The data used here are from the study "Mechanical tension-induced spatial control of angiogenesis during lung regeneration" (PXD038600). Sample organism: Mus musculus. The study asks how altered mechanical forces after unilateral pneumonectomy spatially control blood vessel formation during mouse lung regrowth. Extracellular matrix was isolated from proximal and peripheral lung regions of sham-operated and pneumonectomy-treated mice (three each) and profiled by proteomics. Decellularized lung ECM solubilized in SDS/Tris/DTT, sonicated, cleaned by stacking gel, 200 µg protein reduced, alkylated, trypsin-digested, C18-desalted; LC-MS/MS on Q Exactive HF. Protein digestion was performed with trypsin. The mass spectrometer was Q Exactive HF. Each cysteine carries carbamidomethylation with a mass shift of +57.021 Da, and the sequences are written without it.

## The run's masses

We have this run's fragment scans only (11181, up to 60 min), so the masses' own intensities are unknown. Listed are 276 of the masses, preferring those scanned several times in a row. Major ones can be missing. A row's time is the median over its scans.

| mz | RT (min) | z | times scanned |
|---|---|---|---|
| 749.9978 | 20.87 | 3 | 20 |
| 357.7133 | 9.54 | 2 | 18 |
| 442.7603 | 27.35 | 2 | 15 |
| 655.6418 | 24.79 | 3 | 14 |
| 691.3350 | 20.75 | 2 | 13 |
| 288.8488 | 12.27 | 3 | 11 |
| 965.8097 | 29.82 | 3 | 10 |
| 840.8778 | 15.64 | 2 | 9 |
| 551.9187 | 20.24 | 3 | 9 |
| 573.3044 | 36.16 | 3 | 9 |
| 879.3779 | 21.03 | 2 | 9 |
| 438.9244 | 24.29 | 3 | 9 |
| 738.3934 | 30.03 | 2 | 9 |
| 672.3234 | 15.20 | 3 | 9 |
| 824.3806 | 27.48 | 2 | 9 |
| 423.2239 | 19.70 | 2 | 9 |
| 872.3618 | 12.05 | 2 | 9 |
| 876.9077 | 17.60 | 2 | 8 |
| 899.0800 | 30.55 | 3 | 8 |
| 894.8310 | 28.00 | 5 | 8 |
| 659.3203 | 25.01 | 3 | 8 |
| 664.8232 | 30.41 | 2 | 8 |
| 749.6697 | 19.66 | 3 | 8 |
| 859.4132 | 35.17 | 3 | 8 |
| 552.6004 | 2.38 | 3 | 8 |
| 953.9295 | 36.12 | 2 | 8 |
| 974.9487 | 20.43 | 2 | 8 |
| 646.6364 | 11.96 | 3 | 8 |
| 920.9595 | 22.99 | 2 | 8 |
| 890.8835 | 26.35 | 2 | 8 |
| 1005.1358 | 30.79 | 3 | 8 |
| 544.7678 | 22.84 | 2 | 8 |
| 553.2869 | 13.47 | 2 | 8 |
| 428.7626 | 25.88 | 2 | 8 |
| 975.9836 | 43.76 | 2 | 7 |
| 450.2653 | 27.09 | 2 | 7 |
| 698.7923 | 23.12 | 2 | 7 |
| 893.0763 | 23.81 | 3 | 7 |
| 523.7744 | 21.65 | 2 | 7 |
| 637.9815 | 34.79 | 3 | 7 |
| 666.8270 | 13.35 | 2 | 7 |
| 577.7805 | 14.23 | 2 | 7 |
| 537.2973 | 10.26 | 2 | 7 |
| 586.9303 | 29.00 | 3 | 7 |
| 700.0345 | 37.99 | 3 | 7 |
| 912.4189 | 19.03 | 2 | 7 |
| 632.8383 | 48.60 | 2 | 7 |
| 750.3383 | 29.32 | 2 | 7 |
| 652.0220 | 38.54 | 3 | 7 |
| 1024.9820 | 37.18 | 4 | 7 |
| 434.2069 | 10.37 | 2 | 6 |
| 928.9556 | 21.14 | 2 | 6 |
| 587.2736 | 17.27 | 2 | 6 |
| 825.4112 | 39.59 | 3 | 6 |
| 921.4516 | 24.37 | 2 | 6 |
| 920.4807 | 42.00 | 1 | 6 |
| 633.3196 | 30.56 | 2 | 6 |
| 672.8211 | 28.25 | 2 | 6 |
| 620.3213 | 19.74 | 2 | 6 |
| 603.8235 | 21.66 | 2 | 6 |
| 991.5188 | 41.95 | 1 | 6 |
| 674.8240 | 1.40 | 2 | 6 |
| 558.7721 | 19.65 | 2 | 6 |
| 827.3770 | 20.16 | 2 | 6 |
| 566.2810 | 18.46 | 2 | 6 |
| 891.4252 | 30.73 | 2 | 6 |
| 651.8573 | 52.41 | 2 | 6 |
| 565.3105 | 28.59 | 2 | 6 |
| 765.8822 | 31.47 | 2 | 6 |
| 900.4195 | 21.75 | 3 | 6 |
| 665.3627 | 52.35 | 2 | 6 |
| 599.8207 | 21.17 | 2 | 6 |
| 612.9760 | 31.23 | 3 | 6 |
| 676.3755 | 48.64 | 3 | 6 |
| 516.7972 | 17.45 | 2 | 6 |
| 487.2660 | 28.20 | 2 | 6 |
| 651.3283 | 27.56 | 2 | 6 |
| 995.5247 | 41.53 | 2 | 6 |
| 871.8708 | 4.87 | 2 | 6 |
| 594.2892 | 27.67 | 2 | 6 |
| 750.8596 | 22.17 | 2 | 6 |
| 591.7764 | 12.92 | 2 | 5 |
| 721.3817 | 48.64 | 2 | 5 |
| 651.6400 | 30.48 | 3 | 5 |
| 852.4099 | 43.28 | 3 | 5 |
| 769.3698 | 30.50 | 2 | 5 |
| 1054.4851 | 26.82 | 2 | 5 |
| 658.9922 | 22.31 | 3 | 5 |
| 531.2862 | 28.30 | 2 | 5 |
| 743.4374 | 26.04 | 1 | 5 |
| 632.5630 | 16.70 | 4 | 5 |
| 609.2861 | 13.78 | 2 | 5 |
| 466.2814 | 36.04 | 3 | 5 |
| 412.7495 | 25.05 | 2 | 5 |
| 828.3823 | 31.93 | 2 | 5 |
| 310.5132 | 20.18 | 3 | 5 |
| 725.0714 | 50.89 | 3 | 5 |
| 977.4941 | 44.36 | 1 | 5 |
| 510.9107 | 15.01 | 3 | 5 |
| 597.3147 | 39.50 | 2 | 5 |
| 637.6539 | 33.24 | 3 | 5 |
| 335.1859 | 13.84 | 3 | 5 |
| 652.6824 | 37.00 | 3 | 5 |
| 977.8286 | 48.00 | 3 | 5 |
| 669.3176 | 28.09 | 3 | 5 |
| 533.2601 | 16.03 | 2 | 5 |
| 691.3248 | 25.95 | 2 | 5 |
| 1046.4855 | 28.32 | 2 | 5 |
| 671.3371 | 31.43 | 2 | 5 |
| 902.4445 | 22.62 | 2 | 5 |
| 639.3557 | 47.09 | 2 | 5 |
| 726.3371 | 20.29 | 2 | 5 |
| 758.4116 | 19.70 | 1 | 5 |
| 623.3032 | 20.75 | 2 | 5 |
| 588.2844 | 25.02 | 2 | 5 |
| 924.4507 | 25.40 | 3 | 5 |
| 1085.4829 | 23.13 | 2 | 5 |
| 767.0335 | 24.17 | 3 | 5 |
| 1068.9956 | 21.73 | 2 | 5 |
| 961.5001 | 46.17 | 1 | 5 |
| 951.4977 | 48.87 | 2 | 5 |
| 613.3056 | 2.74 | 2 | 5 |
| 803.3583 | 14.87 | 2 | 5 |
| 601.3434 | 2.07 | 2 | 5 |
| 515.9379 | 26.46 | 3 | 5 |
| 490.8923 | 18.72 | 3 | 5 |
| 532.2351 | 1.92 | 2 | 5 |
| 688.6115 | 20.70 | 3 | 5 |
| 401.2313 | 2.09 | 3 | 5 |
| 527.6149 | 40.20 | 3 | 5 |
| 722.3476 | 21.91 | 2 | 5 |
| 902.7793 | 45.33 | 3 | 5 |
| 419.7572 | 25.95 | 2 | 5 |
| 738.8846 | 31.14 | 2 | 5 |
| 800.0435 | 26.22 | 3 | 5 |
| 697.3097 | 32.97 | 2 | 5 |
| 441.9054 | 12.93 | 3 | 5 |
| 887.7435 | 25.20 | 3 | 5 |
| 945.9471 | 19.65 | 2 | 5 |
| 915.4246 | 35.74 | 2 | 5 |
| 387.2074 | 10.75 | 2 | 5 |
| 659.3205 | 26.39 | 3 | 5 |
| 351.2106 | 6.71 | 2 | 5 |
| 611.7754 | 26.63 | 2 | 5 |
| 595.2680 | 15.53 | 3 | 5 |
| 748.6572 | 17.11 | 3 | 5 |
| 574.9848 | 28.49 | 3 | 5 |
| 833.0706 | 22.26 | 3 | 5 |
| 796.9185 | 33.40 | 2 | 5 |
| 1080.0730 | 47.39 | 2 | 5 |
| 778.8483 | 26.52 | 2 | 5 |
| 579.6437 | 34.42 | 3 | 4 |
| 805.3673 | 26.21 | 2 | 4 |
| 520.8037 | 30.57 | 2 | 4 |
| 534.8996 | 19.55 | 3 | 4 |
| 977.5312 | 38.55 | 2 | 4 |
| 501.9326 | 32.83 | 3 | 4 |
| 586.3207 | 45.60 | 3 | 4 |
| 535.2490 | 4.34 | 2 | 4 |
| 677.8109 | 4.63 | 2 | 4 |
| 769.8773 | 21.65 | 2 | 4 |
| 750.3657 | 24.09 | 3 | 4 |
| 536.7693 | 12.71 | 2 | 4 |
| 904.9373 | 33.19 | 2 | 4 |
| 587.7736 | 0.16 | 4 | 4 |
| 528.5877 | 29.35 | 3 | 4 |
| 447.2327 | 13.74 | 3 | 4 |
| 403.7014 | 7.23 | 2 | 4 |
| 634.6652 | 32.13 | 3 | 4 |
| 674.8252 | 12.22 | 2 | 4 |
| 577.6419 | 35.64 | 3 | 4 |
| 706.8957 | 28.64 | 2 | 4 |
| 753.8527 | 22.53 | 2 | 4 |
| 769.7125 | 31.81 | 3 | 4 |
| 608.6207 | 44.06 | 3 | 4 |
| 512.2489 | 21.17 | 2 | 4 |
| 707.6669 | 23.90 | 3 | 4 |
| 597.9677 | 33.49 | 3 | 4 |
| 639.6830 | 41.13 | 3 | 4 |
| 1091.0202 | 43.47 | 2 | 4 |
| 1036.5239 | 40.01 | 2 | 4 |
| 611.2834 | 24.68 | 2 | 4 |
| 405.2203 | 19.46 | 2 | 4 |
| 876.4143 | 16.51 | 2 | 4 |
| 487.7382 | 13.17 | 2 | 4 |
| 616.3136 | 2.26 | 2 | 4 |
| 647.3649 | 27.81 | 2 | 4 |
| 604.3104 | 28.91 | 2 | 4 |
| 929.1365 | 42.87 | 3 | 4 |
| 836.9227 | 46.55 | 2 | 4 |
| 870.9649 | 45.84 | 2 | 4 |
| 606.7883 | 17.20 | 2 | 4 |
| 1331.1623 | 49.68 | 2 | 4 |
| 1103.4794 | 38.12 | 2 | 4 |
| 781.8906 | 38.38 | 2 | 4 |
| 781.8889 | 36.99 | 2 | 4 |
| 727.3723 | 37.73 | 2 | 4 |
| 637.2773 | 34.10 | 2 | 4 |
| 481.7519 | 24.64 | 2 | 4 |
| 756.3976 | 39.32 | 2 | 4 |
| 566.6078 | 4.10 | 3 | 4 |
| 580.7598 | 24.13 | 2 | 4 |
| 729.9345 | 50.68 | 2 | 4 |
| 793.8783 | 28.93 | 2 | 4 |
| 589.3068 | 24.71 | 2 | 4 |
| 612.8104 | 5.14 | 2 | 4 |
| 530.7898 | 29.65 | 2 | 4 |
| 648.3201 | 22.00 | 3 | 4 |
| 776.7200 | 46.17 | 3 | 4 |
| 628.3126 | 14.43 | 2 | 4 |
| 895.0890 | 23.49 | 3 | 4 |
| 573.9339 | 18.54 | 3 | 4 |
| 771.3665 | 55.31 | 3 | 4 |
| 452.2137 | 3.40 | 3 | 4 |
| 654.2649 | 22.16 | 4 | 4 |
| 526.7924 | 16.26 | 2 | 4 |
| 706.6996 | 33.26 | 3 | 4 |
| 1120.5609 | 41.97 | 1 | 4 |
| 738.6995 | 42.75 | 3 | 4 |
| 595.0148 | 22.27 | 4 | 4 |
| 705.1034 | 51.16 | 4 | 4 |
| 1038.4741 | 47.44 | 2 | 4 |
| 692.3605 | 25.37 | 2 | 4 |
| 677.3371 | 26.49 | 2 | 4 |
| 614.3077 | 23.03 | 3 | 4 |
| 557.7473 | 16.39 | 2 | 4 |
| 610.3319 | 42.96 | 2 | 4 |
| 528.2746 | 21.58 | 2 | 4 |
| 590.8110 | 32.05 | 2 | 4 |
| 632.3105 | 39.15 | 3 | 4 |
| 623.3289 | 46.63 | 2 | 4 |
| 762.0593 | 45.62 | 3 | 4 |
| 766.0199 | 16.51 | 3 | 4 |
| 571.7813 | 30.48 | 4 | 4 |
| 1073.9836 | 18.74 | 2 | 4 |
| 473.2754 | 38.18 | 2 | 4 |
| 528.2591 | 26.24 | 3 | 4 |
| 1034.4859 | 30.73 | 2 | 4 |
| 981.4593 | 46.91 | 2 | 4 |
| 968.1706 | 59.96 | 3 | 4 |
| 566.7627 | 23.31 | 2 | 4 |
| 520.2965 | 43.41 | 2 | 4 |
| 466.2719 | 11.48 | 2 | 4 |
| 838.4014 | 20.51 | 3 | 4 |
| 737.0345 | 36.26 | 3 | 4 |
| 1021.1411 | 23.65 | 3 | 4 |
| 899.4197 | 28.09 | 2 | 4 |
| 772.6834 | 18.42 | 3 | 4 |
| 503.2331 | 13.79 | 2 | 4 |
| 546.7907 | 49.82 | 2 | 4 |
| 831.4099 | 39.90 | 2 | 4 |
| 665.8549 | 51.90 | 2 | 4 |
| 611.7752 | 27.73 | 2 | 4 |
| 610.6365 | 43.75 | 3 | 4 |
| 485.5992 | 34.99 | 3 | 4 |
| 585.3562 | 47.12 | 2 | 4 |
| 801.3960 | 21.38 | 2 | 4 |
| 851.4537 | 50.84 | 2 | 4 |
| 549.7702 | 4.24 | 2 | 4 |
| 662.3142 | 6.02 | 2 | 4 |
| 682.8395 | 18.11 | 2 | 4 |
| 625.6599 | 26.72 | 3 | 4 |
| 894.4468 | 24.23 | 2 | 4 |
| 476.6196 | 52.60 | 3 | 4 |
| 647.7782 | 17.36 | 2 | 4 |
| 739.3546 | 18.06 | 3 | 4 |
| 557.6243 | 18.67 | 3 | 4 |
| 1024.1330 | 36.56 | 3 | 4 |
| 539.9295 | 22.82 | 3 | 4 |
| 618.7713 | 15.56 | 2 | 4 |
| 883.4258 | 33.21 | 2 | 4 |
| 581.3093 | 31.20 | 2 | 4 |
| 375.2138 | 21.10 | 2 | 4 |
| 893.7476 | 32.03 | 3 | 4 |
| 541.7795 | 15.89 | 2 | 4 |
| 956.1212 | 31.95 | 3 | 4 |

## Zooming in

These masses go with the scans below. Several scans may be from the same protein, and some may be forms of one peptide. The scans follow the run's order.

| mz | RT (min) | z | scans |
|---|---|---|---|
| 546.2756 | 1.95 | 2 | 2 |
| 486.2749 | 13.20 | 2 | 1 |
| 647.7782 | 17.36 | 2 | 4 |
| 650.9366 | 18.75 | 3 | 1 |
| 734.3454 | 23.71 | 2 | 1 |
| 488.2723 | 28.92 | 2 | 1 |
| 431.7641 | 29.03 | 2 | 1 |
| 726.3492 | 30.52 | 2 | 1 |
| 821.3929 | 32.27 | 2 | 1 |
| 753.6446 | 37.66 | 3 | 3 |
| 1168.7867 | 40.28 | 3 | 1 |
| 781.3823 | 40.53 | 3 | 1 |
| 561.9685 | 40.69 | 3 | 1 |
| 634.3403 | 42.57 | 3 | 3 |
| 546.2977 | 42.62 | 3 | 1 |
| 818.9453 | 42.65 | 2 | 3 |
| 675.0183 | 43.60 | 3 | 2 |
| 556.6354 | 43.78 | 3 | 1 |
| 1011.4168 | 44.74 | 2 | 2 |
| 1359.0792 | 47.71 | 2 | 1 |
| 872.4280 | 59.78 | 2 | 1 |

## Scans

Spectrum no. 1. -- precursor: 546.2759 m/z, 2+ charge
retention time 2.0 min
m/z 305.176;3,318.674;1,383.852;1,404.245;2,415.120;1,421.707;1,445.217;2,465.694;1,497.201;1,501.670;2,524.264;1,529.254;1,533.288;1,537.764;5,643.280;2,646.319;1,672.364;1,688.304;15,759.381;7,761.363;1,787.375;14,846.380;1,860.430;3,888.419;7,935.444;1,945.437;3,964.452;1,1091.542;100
Ion assignments: y3 (305.18); y4 (404.25); y5 (533.29); y8 (935.44); b5 (688.30); b6 (787.38); b7 (888.42); b8 (945.44); a6 (759.38); p-NH3++ (537.76); p (1091.54)
Matches:
1) RLCEEVTGK (confidence 0.99)

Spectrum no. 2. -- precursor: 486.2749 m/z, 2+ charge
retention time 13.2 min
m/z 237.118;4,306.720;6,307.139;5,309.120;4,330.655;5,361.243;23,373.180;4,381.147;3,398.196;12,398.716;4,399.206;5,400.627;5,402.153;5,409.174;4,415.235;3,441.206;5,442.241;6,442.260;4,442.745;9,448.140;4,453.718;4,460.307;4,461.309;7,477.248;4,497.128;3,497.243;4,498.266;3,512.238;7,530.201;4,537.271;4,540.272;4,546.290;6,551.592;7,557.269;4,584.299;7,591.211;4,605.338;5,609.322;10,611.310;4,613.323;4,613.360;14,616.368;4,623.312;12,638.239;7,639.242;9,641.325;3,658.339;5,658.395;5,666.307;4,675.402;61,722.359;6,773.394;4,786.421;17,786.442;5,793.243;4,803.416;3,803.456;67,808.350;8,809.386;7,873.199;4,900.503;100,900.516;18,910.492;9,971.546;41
Ion assignments: y3 (361.24); y4 (460.31); y6 (675.40); y7 (803.46); y8 (900.52); b5 (512.24); b6 (611.31); y7-NH3 (786.44); y8-NH3++ (442.24); p (971.55); int. PQSQ (441.21); int. QVTL (442.26); int. PQSQV (540.27); int. PQSQVT (641.33)
Matches:
1) APQSQVTLK (confidence 0.99)

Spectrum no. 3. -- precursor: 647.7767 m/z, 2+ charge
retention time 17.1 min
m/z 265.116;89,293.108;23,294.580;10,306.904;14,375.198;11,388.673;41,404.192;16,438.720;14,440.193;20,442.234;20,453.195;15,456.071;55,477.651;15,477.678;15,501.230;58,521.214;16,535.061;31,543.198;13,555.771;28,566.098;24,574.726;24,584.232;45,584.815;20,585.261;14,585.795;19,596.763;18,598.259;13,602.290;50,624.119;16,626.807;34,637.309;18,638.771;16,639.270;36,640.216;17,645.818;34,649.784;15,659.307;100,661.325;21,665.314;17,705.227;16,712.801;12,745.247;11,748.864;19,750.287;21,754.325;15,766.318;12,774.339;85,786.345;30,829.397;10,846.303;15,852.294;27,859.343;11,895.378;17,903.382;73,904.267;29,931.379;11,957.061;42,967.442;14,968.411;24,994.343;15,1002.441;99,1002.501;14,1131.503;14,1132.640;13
Ion assignments: y6 (602.29); y7 (659.31); y8 (774.34); y9 (903.38); y10 (1002.44); y11 (1131.50); b2 (293.11); b4 (521.21); y6-NH3 (585.26); a2 (265.12); p-H2O++ (638.77); p-NH3++ (639.27)
Matches:
1) YEVEDGTGPN[Deamidated]GR (confidence 0.80)

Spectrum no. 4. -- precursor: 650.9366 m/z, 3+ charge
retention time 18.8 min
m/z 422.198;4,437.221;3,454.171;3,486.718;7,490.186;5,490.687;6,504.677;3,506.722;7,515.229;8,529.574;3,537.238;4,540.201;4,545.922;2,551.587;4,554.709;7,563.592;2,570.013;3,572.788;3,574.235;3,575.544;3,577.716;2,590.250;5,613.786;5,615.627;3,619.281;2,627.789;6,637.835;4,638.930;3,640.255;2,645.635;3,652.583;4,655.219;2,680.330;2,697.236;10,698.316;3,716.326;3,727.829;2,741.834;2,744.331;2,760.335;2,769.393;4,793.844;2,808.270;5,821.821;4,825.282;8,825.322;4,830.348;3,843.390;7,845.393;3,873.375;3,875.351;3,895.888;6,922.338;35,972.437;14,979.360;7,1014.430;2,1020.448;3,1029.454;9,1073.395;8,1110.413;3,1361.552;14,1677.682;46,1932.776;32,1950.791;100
Ion assignments: y5 (697.24); y6 (825.28); y7 (922.34); y8 (979.36); y8++ (490.19); y9++ (554.71); y12 (1361.55); y14 (1677.68); y15++ (895.89); b4 (590.25); b6 (744.33); b7 (843.39); b7++ (422.20); b8 (972.44); b8++ (486.72); b9 (1029.45); b9++ (515.23); b11++ (627.79); y6-NH3 (808.27); y14-H2O++ (830.35); b9-NH3++ (506.72); b11-NH3++ (619.28); a6 (716.33); p (1950.79)
Matches:
1) CLCRPGVEGPQCDSCR (confidence 0.99)

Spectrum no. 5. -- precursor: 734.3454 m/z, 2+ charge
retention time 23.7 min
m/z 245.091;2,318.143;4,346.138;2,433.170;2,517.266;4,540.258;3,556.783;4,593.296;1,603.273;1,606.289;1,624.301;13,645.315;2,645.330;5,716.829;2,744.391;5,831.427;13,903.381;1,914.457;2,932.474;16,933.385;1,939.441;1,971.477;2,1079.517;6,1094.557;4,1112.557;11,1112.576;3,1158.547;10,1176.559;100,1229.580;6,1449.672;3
Ion assignments: y4 (517.27); y5 (645.33); y6 (744.39); y7 (831.43); y8 (932.47); y9 (1079.52); y9++ (540.26); y10 (1176.56); y11++ (624.30); y8-H2O (914.46); y10-CH4SO (1112.56); y10-H2O (1158.55); y11-H2O (1229.58); int. PM[Oxidation]TS (433.17)
Matches:
1) GYAPM[Oxidation]TSVQNEVR (confidence 0.99)

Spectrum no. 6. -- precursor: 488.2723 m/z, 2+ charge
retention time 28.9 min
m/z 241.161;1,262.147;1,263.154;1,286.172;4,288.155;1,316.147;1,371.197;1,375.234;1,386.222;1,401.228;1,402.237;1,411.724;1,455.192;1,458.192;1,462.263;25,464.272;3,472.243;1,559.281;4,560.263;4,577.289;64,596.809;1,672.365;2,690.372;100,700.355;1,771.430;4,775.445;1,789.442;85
Ion assignments: y2 (262.15); y3 (375.23); y4 (462.26); y5 (577.29); y6 (690.37); y7 (789.44); b3 (286.17); y5-H2O (559.28); y5-NH3 (560.26); y6-H2O (672.37); y7-H2O (771.43); y7-H2O++ (386.22); int. SLS (288.16); int. IDS (316.15)
Matches:
1) SVVIDSLSR (confidence 0.99)

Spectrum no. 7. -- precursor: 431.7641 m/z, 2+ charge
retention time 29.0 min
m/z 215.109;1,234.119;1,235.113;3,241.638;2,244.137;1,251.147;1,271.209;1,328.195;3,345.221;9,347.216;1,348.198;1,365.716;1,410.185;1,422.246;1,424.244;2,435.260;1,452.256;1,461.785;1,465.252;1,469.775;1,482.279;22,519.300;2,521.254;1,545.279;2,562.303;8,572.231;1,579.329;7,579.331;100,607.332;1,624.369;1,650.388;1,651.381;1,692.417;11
Ion assignments: y3 (345.22); y4 (482.28); y5 (579.33); y6 (692.42); y3-NH3 (328.20); y4-NH3 (465.25); y5-NH3 (562.30)
Matches:
1) GLIPHLGR (confidence 0.95)

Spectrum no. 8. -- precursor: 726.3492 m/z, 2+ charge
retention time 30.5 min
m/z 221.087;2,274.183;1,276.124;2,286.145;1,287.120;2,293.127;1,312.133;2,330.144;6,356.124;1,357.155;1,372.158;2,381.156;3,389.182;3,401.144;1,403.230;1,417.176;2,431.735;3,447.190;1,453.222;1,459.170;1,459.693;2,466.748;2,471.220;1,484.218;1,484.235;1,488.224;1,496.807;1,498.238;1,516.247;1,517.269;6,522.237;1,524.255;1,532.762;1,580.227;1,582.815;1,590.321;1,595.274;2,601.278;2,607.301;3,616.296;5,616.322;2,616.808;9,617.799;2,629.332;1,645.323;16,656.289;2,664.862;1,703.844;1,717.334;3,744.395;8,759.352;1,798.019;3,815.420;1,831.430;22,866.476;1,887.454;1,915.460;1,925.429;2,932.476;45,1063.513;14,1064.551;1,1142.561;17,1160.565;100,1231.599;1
Relative to scan 5, this peptide measures about 15.99 Da lighter. Recurring here: that scan's y4, y5, y6, y7 and y8. Shifted by that mass, divided by the ion's charge: scan 5's y9 to 1063.51, y10 to 1160.57, y11++ to 616.30.
Ion assignments: y2 (274.18); y3 (403.23); y4 (517.27); y5 (645.32); y6 (744.40); y7 (831.43); y8 (932.48); y8++ (466.75); y9 (1063.51); y10 (1160.57); y11 (1231.60); y11++ (616.30); b2 (221.09); b4 (389.18); y8-NH3 (915.46); y10-H2O (1142.56); y11-H2O++ (607.30); p-H2O++ (717.33); int. PMT-H2O (312.13); int. PMT (330.14); int. PMTS (417.18); int. VQNE (471.22); int. PMTSV (516.25)
Matches:
1) GYAPMTSVQNEVR (confidence 0.99)

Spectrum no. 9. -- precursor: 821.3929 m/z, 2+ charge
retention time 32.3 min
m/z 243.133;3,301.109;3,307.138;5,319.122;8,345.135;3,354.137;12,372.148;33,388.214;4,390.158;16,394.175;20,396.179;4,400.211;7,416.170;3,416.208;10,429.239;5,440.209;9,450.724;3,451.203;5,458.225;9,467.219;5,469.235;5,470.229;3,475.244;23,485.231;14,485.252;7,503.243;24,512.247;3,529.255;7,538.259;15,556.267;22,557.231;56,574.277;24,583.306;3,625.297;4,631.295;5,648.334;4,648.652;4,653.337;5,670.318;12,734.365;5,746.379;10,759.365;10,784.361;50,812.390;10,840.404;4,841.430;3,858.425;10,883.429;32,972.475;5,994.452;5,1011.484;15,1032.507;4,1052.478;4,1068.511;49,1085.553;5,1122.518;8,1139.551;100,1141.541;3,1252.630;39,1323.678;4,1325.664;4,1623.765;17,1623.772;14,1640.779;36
Ion assignments: y2 (307.14); y3 (394.18); y4 (557.23); y5 (670.32); y6 (784.36); y7 (883.43); y8 (1011.48); y9 (1068.51); y10 (1139.55); y11 (1252.63); y12 (1323.68); y14++ (734.37); b4 (319.12); b5 (390.16); b6 (503.24); b7 (574.28); b8 (631.30); b9 (759.37); b10 (858.43); b11 (972.48); b12 (1085.55); y8-NH3 (994.45); y10-NH3 (1122.52); y12-H2O++ (653.34); b4-H2O (301.11); b5-H2O (372.15); b6-H2O (485.23); b7-H2O (556.27); b10-H2O (840.40); a6 (475.24); p-H2O++ (812.39)
Matches:
1) SSGSALAGQVNIYSCK (confidence 0.99)

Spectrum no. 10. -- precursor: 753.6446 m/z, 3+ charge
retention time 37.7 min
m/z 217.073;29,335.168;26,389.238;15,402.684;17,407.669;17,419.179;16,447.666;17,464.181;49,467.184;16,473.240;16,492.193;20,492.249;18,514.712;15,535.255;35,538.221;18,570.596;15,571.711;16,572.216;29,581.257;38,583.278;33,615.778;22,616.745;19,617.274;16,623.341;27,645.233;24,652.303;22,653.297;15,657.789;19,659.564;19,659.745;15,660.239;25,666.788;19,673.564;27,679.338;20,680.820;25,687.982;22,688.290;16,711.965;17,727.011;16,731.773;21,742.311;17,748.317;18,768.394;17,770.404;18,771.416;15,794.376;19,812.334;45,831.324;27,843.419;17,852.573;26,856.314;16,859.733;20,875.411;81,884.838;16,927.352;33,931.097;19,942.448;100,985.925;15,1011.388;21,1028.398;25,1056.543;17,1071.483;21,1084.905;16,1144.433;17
Ion assignments: y3 (389.24); y5 (623.34); y6 (770.40); y8 (942.45); y9 (1071.48); y11++ (666.79); b6 (581.26); b7 (652.30); b8 (812.33); b9 (927.35); b9++ (464.18); b10 (1028.40); b10++ (514.71); y11-H2O++ (657.79); y14-NH3++ (831.32)
Matches:
1) AHVTGDACDTCEDGFFSLEK (confidence 0.99)

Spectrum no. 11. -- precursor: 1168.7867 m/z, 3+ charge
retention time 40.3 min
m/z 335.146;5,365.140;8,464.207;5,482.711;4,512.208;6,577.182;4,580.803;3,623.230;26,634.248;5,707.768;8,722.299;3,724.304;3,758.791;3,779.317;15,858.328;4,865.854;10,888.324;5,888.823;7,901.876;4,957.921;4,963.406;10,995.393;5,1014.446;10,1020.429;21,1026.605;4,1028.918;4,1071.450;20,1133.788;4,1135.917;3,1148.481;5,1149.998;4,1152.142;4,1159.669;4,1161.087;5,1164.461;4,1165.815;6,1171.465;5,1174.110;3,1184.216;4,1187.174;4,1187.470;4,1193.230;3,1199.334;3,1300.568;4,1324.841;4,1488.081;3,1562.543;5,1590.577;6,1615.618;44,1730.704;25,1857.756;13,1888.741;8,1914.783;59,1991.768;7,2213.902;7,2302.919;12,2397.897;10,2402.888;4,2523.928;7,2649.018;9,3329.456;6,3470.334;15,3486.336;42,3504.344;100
Ion assignments: y2 (335.15); y4 (623.23); y5 (722.30); y6 (779.32); y8 (963.41); y9 (1020.43); y11++ (634.25); y12++ (707.77); y17 (1857.76); y18 (1914.78); y19++ (1014.45); y21 (2302.92); b3 (365.14); b4 (512.21); b13 (1590.58); b17 (1888.74); b21 (2397.90); y27-H2O++ (1488.08); b23-H2O (2523.93); p (3504.34)
Matches:
1) SNYFGCQGCQCDIGGALTTM[Oxidation]CSGPSGVCQCR (confidence 0.99)

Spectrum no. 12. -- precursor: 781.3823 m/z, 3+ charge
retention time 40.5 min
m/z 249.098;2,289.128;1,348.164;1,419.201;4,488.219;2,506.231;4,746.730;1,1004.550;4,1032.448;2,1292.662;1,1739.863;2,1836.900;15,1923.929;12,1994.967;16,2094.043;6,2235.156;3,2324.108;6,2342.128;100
Ion assignments: y8 (1004.55); y10 (1292.66); y14 (1739.86); y15 (1836.90); y16 (1923.93); y17 (1994.97); y18 (2094.04); b2 (249.10); b3 (348.16); b4 (419.20); b5 (506.23); b5-H2O (488.22); b10-H2O (1032.45); p (2342.13)
Matches:
1) [Gln->pyro-Glu]-QHVASPTCSVCKPLYWNLAK (confidence 0.90)

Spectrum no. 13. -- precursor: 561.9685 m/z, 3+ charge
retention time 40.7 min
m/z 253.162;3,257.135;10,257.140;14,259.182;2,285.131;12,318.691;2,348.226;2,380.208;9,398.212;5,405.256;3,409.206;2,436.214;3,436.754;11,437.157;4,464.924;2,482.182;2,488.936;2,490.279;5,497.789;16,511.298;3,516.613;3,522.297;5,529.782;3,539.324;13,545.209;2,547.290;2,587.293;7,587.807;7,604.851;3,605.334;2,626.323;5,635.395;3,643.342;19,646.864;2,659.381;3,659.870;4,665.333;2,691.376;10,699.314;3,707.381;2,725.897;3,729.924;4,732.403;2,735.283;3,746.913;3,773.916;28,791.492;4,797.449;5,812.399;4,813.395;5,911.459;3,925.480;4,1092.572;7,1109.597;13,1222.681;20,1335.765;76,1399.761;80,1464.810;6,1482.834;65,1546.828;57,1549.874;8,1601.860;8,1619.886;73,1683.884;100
Ion assignments: y7++ (436.75); y9++ (529.78); y10++ (587.29); y12 (1399.76); y13 (1546.83); y13++ (773.92); b2 (285.13); b3 (398.21); b4 (511.30); b5 (626.32); b7 (812.40); b8 (925.48); y5-CH4SO (539.32); y9-CH4SO++ (497.79); y10-CH4SO (1109.60); y11-CH4SO (1222.68); y12-CH4SO (1335.77); y12-H2O++ (691.38); y13-CH4SO (1482.83); b3-H2O (380.21); b6-H2O (665.33); a2 (257.14); p (1683.88)
Matches:
1) HFLLDGELRPLAM[Oxidation]R (confidence 0.98)

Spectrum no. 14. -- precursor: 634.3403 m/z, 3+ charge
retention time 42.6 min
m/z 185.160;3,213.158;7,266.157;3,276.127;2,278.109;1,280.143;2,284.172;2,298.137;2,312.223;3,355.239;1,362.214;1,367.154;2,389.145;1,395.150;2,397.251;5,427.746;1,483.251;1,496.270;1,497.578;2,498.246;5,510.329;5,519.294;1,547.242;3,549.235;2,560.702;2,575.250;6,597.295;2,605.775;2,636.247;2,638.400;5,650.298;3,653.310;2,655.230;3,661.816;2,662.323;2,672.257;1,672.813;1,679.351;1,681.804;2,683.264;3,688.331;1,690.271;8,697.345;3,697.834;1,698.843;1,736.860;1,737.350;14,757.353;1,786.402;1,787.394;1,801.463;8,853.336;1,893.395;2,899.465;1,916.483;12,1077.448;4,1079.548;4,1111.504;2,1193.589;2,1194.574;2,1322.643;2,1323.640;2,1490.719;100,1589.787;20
Ion assignments: y2 (284.17); y3 (397.25); y4 (510.33); y5 (638.40); y6 (801.46); y7 (916.48); y8 (1079.55); y9 (1193.59); y9++ (597.30); y10 (1322.64); y10++ (661.82); y11++ (697.35); y12 (1490.72); y13 (1589.79); b2 (213.16); b3 (312.22); y2-H2O (266.16); y7-NH3 (899.47); y10-NH3++ (653.31); y11-H2O++ (688.33); y12-H2O++ (736.86); y12-NH3++ (737.35); y13-H2O++ (786.40); a2 (185.16); int. PAE (298.14); int. PAENYD (690.27); y10++ iso1 (662.32); y10 iso1 (1323.64)
Matches:
1) VLVVPAENYDYQILHK (confidence 0.99)

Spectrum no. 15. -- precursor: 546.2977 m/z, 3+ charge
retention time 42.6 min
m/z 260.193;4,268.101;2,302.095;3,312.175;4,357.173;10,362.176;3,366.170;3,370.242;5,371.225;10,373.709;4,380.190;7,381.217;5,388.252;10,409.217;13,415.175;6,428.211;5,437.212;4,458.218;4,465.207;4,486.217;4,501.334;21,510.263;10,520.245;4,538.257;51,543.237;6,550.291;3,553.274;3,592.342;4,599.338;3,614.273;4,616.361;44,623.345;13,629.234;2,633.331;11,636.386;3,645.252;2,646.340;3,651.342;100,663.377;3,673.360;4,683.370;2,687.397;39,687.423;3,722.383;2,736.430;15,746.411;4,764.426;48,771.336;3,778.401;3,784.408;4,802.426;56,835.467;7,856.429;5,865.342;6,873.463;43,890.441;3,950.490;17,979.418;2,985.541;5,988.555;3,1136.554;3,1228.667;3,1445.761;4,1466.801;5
Ion assignments: y2 (260.19); y3 (388.25); y4 (501.33); y5 (616.36); y6 (687.40); y7 (802.43); y8 (873.46); y11 (1228.67); y12++ (683.37); b4 (409.22); b5 (538.26); b6 (651.34); b7 (764.43); b8 (835.47); b9 (950.49); b11 (1136.55); y3-H2O (370.24); y3-NH3 (371.23); y5-NH3 (599.34); y7-H2O (784.41); y8-NH3 (856.43); b5-H2O (520.25); b6-H2O (633.33); b7-H2O (746.41); b7-H2O++ (373.71); a5 (510.26); a6 (623.35); a7 (736.43); int. DAD (302.10); int. DIQ (357.17); int. HEL (380.19); int. ADIQ (428.21); int. AVHE (437.21)
Matches:
1) TAVHELLADADIQLK (confidence 0.99)

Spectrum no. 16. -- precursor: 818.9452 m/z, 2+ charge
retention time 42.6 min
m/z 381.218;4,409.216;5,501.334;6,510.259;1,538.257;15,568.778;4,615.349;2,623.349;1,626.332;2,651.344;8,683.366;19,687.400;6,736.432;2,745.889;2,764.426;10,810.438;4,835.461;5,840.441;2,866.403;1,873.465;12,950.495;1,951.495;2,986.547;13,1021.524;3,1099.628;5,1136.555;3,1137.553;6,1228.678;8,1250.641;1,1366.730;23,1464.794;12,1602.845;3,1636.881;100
The same neutral mass as scan 15, at another charge and at about the same time. Shared peaks include that scan's b8, b9, b11, y4, y6, y8, y11 and y12++.
Ion assignments: y4 (501.33); y6 (687.40); y8 (873.47); y9 (986.55); y10 (1099.63); y11 (1228.68); y12++ (683.37); y13 (1464.79); b4 (409.22); b5 (538.26); b6 (651.34); b7 (764.43); b8 (835.46); b9 (950.50); b10 (1021.52); b11 (1136.56); b11++ (568.78); b14++ (745.89); a6 (623.35); a7 (736.43); p-NH3++ (810.44); p (1636.88)
Matches:
1) TAVHELLADADIQLK (confidence 0.99)

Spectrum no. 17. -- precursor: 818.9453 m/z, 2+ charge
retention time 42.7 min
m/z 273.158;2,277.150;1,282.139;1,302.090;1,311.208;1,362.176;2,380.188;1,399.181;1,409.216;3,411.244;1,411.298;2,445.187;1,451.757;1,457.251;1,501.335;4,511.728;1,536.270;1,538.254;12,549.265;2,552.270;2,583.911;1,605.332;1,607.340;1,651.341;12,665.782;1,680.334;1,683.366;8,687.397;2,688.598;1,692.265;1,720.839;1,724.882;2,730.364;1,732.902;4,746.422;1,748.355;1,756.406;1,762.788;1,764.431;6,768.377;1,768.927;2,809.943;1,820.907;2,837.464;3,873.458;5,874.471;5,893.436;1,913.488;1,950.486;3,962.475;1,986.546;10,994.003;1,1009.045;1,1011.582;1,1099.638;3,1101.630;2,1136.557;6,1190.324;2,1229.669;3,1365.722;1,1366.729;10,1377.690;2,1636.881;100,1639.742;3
Same precursor as scan 16 and at about the same time. Recurring here: that scan's b9, b11, y4, y6, y8, y9, y10 and y12++.
Ion assignments: y4 (501.34); y6 (687.40); y8 (873.46); y9 (986.55); y10 (1099.64); y12 (1365.72); y12++ (683.37); y13++ (732.90); b4 (409.22); b5 (538.25); b6 (651.34); b7 (764.43); b9 (950.49); b11 (1136.56); b13 (1377.69); b7-H2O (746.42); b13-H2O++ (680.33); p-H2O++ (809.94); p (1636.88); int. HEL (380.19)
Matches:
1) TAVHELLADADIQLK (confidence 0.99)

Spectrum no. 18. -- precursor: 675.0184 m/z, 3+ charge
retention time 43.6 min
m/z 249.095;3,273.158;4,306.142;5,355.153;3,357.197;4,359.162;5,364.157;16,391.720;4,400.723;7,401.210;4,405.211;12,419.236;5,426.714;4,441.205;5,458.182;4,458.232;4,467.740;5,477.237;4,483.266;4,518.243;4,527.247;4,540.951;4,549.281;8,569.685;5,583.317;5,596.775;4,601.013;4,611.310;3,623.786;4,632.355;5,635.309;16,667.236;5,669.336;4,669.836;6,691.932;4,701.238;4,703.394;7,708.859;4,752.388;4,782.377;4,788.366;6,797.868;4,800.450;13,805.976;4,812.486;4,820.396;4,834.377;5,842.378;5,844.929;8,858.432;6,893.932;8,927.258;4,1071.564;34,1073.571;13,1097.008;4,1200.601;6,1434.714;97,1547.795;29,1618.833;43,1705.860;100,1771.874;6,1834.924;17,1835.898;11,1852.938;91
Ion assignments: y6 (632.36); y7 (703.39); y8 (800.45); y8++ (400.72); y11 (1071.56); y12 (1200.60); y13++ (669.34); y14 (1434.71); y15 (1547.80); y16 (1618.83); y17 (1705.86); y18 (1852.94); b4 (405.21); b16++ (782.38); y8-H2O++ (391.72); y14-H2O++ (708.86); y17-NH3++ (844.93); y18-H2O (1834.92); y18-NH3 (1835.90); b5-H2O (458.23); b9-H2O++ (467.74); int. FSA (306.14); int. PHE (364.16); int. ALPH (419.24); y13++ iso1 (669.84)
Matches:
1) GLFSALPHEPSSPADGVTLK (confidence 0.99)

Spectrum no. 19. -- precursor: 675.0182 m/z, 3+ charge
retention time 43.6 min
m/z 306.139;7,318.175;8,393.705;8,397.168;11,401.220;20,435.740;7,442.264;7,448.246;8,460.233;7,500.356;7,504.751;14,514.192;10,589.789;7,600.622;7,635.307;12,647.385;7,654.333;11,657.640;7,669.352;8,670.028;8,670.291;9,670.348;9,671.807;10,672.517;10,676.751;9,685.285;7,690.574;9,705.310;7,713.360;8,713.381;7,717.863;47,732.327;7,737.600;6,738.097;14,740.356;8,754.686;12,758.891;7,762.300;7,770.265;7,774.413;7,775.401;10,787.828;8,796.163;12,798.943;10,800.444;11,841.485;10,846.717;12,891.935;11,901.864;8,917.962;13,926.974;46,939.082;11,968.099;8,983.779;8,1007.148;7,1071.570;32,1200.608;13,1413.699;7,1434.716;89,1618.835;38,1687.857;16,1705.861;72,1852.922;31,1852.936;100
Same precursor as scan 18 and at about the same time. Shared peaks include scan 18's y8, y11, y12, y14, y16, y17 and y18.
Ion assignments: y8 (800.44); y11 (1071.57); y12 (1200.61); y14 (1434.72); y14++ (717.86); y15++ (774.41); y16 (1618.84); y17 (1705.86); y18 (1852.94); y18++ (926.97); y17-H2O (1687.86); y18-H2O++ (917.96)
Matches:
1) GLFSALPHEPSSPADGVTLK (confidence 0.90)

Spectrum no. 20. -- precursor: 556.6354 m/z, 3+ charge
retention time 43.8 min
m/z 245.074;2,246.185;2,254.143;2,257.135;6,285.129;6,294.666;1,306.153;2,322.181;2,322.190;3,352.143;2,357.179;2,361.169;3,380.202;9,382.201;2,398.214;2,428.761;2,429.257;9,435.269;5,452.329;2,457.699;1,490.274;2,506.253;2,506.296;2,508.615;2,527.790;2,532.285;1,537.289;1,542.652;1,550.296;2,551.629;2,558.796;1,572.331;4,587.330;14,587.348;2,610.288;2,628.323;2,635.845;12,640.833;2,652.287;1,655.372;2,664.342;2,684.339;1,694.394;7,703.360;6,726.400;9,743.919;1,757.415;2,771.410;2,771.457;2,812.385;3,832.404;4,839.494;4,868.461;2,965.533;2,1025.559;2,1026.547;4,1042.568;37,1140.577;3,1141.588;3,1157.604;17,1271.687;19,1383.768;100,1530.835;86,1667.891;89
Compared with scan 13, the neutral mass is about 16.00 Da lighter. Recurring here: scan 13's b2, b3 and b7. Shifted by that mass, divided by the ion's charge: scan 13's y7++ to 428.76, y12 to 1383.77, y13 to 1530.84.
Ion assignments: y2 (306.15); y4 (490.27); y5 (587.33); y7++ (428.76); y9 (1042.57); y10 (1157.60); y11++ (635.85); y12 (1383.77); y13 (1530.84); b2 (285.13); b3 (398.21); b7 (812.39); y6-NH3 (726.40); y7-NH3 (839.49); y9-NH3 (1025.56); y10-NH3 (1140.58); y13-NH3++ (757.42); b3-H2O (380.20); b9-H2O++ (532.29); a2 (257.14); p (1667.89); y10-NH3 iso1 (1141.59)
Matches:
1) HFLLDGELRPLAMR (confidence 0.99)

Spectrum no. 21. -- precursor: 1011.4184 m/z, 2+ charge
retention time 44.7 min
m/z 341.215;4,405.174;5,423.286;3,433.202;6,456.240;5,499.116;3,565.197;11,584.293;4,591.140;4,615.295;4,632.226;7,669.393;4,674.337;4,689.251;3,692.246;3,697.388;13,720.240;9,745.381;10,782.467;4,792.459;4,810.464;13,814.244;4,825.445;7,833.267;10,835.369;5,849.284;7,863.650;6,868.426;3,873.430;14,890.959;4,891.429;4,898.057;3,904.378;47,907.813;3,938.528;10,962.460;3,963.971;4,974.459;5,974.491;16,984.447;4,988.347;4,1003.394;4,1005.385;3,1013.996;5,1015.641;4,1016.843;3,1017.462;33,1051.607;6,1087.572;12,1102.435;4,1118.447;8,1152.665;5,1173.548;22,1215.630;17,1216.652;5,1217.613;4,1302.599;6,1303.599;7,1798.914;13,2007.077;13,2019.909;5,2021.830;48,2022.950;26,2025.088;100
Ion assignments: y3 (405.17); y4 (565.20); y7 (904.38); y8 (1017.46); y10 (1173.55); y11 (1302.60); b6 (720.24); b7 (849.28); b9 (1005.39); b10 (1118.45); b9-NH3 (988.35); a6 (692.25); p (2021.83); y11 iso1 (1303.60)
Matches:
1) GCDCNLEGVLPEICDDR (confidence 0.90)

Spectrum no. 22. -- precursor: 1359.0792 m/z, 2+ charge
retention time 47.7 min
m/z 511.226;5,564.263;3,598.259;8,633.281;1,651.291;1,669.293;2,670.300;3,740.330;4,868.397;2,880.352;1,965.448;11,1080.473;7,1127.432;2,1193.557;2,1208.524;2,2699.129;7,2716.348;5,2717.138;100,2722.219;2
Ion assignments: y4 (511.23); y5 (598.26); y6 (669.29); y7 (740.33); y8 (868.40); y9 (965.45); y10 (1080.47); y11 (1193.56); b5 (564.26); b6 (651.29); b11 (1127.43); y12-NH3++ (670.30); b6-H2O (633.28); b8-H2O (880.35); p (2717.14)
Matches:
1) SSEFISSCGGDSFYIDPQAASGFCK (confidence 0.90)

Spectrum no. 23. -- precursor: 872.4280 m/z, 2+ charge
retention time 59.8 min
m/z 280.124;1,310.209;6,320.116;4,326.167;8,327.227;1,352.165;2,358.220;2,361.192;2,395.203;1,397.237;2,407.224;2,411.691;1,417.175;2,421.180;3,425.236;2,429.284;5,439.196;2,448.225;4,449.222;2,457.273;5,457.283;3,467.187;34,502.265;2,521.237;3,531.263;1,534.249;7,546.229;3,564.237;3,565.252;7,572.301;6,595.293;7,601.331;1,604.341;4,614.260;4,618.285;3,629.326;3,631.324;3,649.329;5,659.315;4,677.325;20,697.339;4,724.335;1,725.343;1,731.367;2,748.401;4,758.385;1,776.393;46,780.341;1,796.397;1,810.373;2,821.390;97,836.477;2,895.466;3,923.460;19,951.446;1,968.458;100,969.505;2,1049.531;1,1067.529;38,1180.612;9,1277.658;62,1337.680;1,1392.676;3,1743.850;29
Ion assignments: y2 (361.19); y3 (448.23); y4 (595.29); y5 (724.34); y6 (821.39); y7 (968.46); y8 (1067.53); y9 (1180.61); y10 (1277.66); y11 (1392.68); b3 (352.17); b4 (467.19); b5 (564.24); b6 (677.33); b7 (776.39); b8 (923.46); y7-NH3 (951.45); y8-H2O (1049.53); b5-H2O (546.23); b6-H2O (659.32); b7-H2O (758.39); a4 (439.20); a6 (649.33); a7 (748.40); a8 (895.47); p (1743.85); int. PLV (310.21); int. DPL (326.17); int. GFDP (417.18); int. DPLV (425.24); int. FPEF (521.24)
Matches:
1) FGFDPLVFPEFSWR (confidence 0.99)

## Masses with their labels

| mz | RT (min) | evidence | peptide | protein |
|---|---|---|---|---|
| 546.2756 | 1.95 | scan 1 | RLCEEVTGK | Lama3 |
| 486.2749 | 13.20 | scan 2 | APQSQVTLK | Lama3 |
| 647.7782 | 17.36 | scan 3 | YEVEDGTGPN[Deamidated]GR (uncertain) | Lama3, if the peptide is right |
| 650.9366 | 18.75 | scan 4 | CLCRPGVEGPQCDSCR | Lama3 |
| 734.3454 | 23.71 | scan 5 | GYAPM[Oxidation]TSVQNEVR | Lama3 |
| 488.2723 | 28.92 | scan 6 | SVVIDSLSR | Lama3 |
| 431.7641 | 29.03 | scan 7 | GLIPHLGR | Lama3 |
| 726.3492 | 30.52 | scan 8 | GYAPMTSVQNEVR | Lama3 |
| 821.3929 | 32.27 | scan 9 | SSGSALAGQVNIYSCK | Lama3 |
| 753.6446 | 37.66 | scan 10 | AHVTGDACDTCEDGFFSLEK | Lama3 |
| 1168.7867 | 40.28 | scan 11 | SNYFGCQGCQCDIGGALTTM[Oxidation]CSGPSGVCQCR | Lama3 |
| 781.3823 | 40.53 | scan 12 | [Gln->pyro-Glu]-QHVASPTCSVCKPLYWNLAK | Lama3 |
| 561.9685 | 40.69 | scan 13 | HFLLDGELRPLAM[Oxidation]R | Lama3 |
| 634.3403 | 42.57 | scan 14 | VLVVPAENYDYQILHK | Lama3 |
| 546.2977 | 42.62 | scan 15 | TAVHELLADADIQLK | Lama3 |
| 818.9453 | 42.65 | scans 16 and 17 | TAVHELLADADIQLK | Lama3 |
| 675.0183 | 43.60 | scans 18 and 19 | GLFSALPHEPSSPADGVTLK | Lama3 |
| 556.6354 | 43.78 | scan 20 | HFLLDGELRPLAMR | Lama3 |
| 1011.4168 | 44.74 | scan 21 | GCDCNLEGVLPEICDDR | Lama3 |
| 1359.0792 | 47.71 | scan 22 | SSEFISSCGGDSFYIDPQAASGFCK | Lama3 |
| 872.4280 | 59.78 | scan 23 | FGFDPLVFPEFSWR | Lama3 |

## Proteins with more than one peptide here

- Scans 1, 2, 4, 5, 6, 7, 8, 9, 10, 11, 12, 13, 14, 15, 16, 17, 18, 19, 20, 21, 22 and 23: 17 peptides of Laminin subunit alpha-3 (Lama3, Q61789). These scans cover residues 487-503, 506-521, 600-619, 653-703, 743-769, 912-925, 978-993, 1000-1023, 1087-1123, 1201-1216, 1222-1246 and 1314-1322 of its 3330 residues. Scan 3 may belong here too.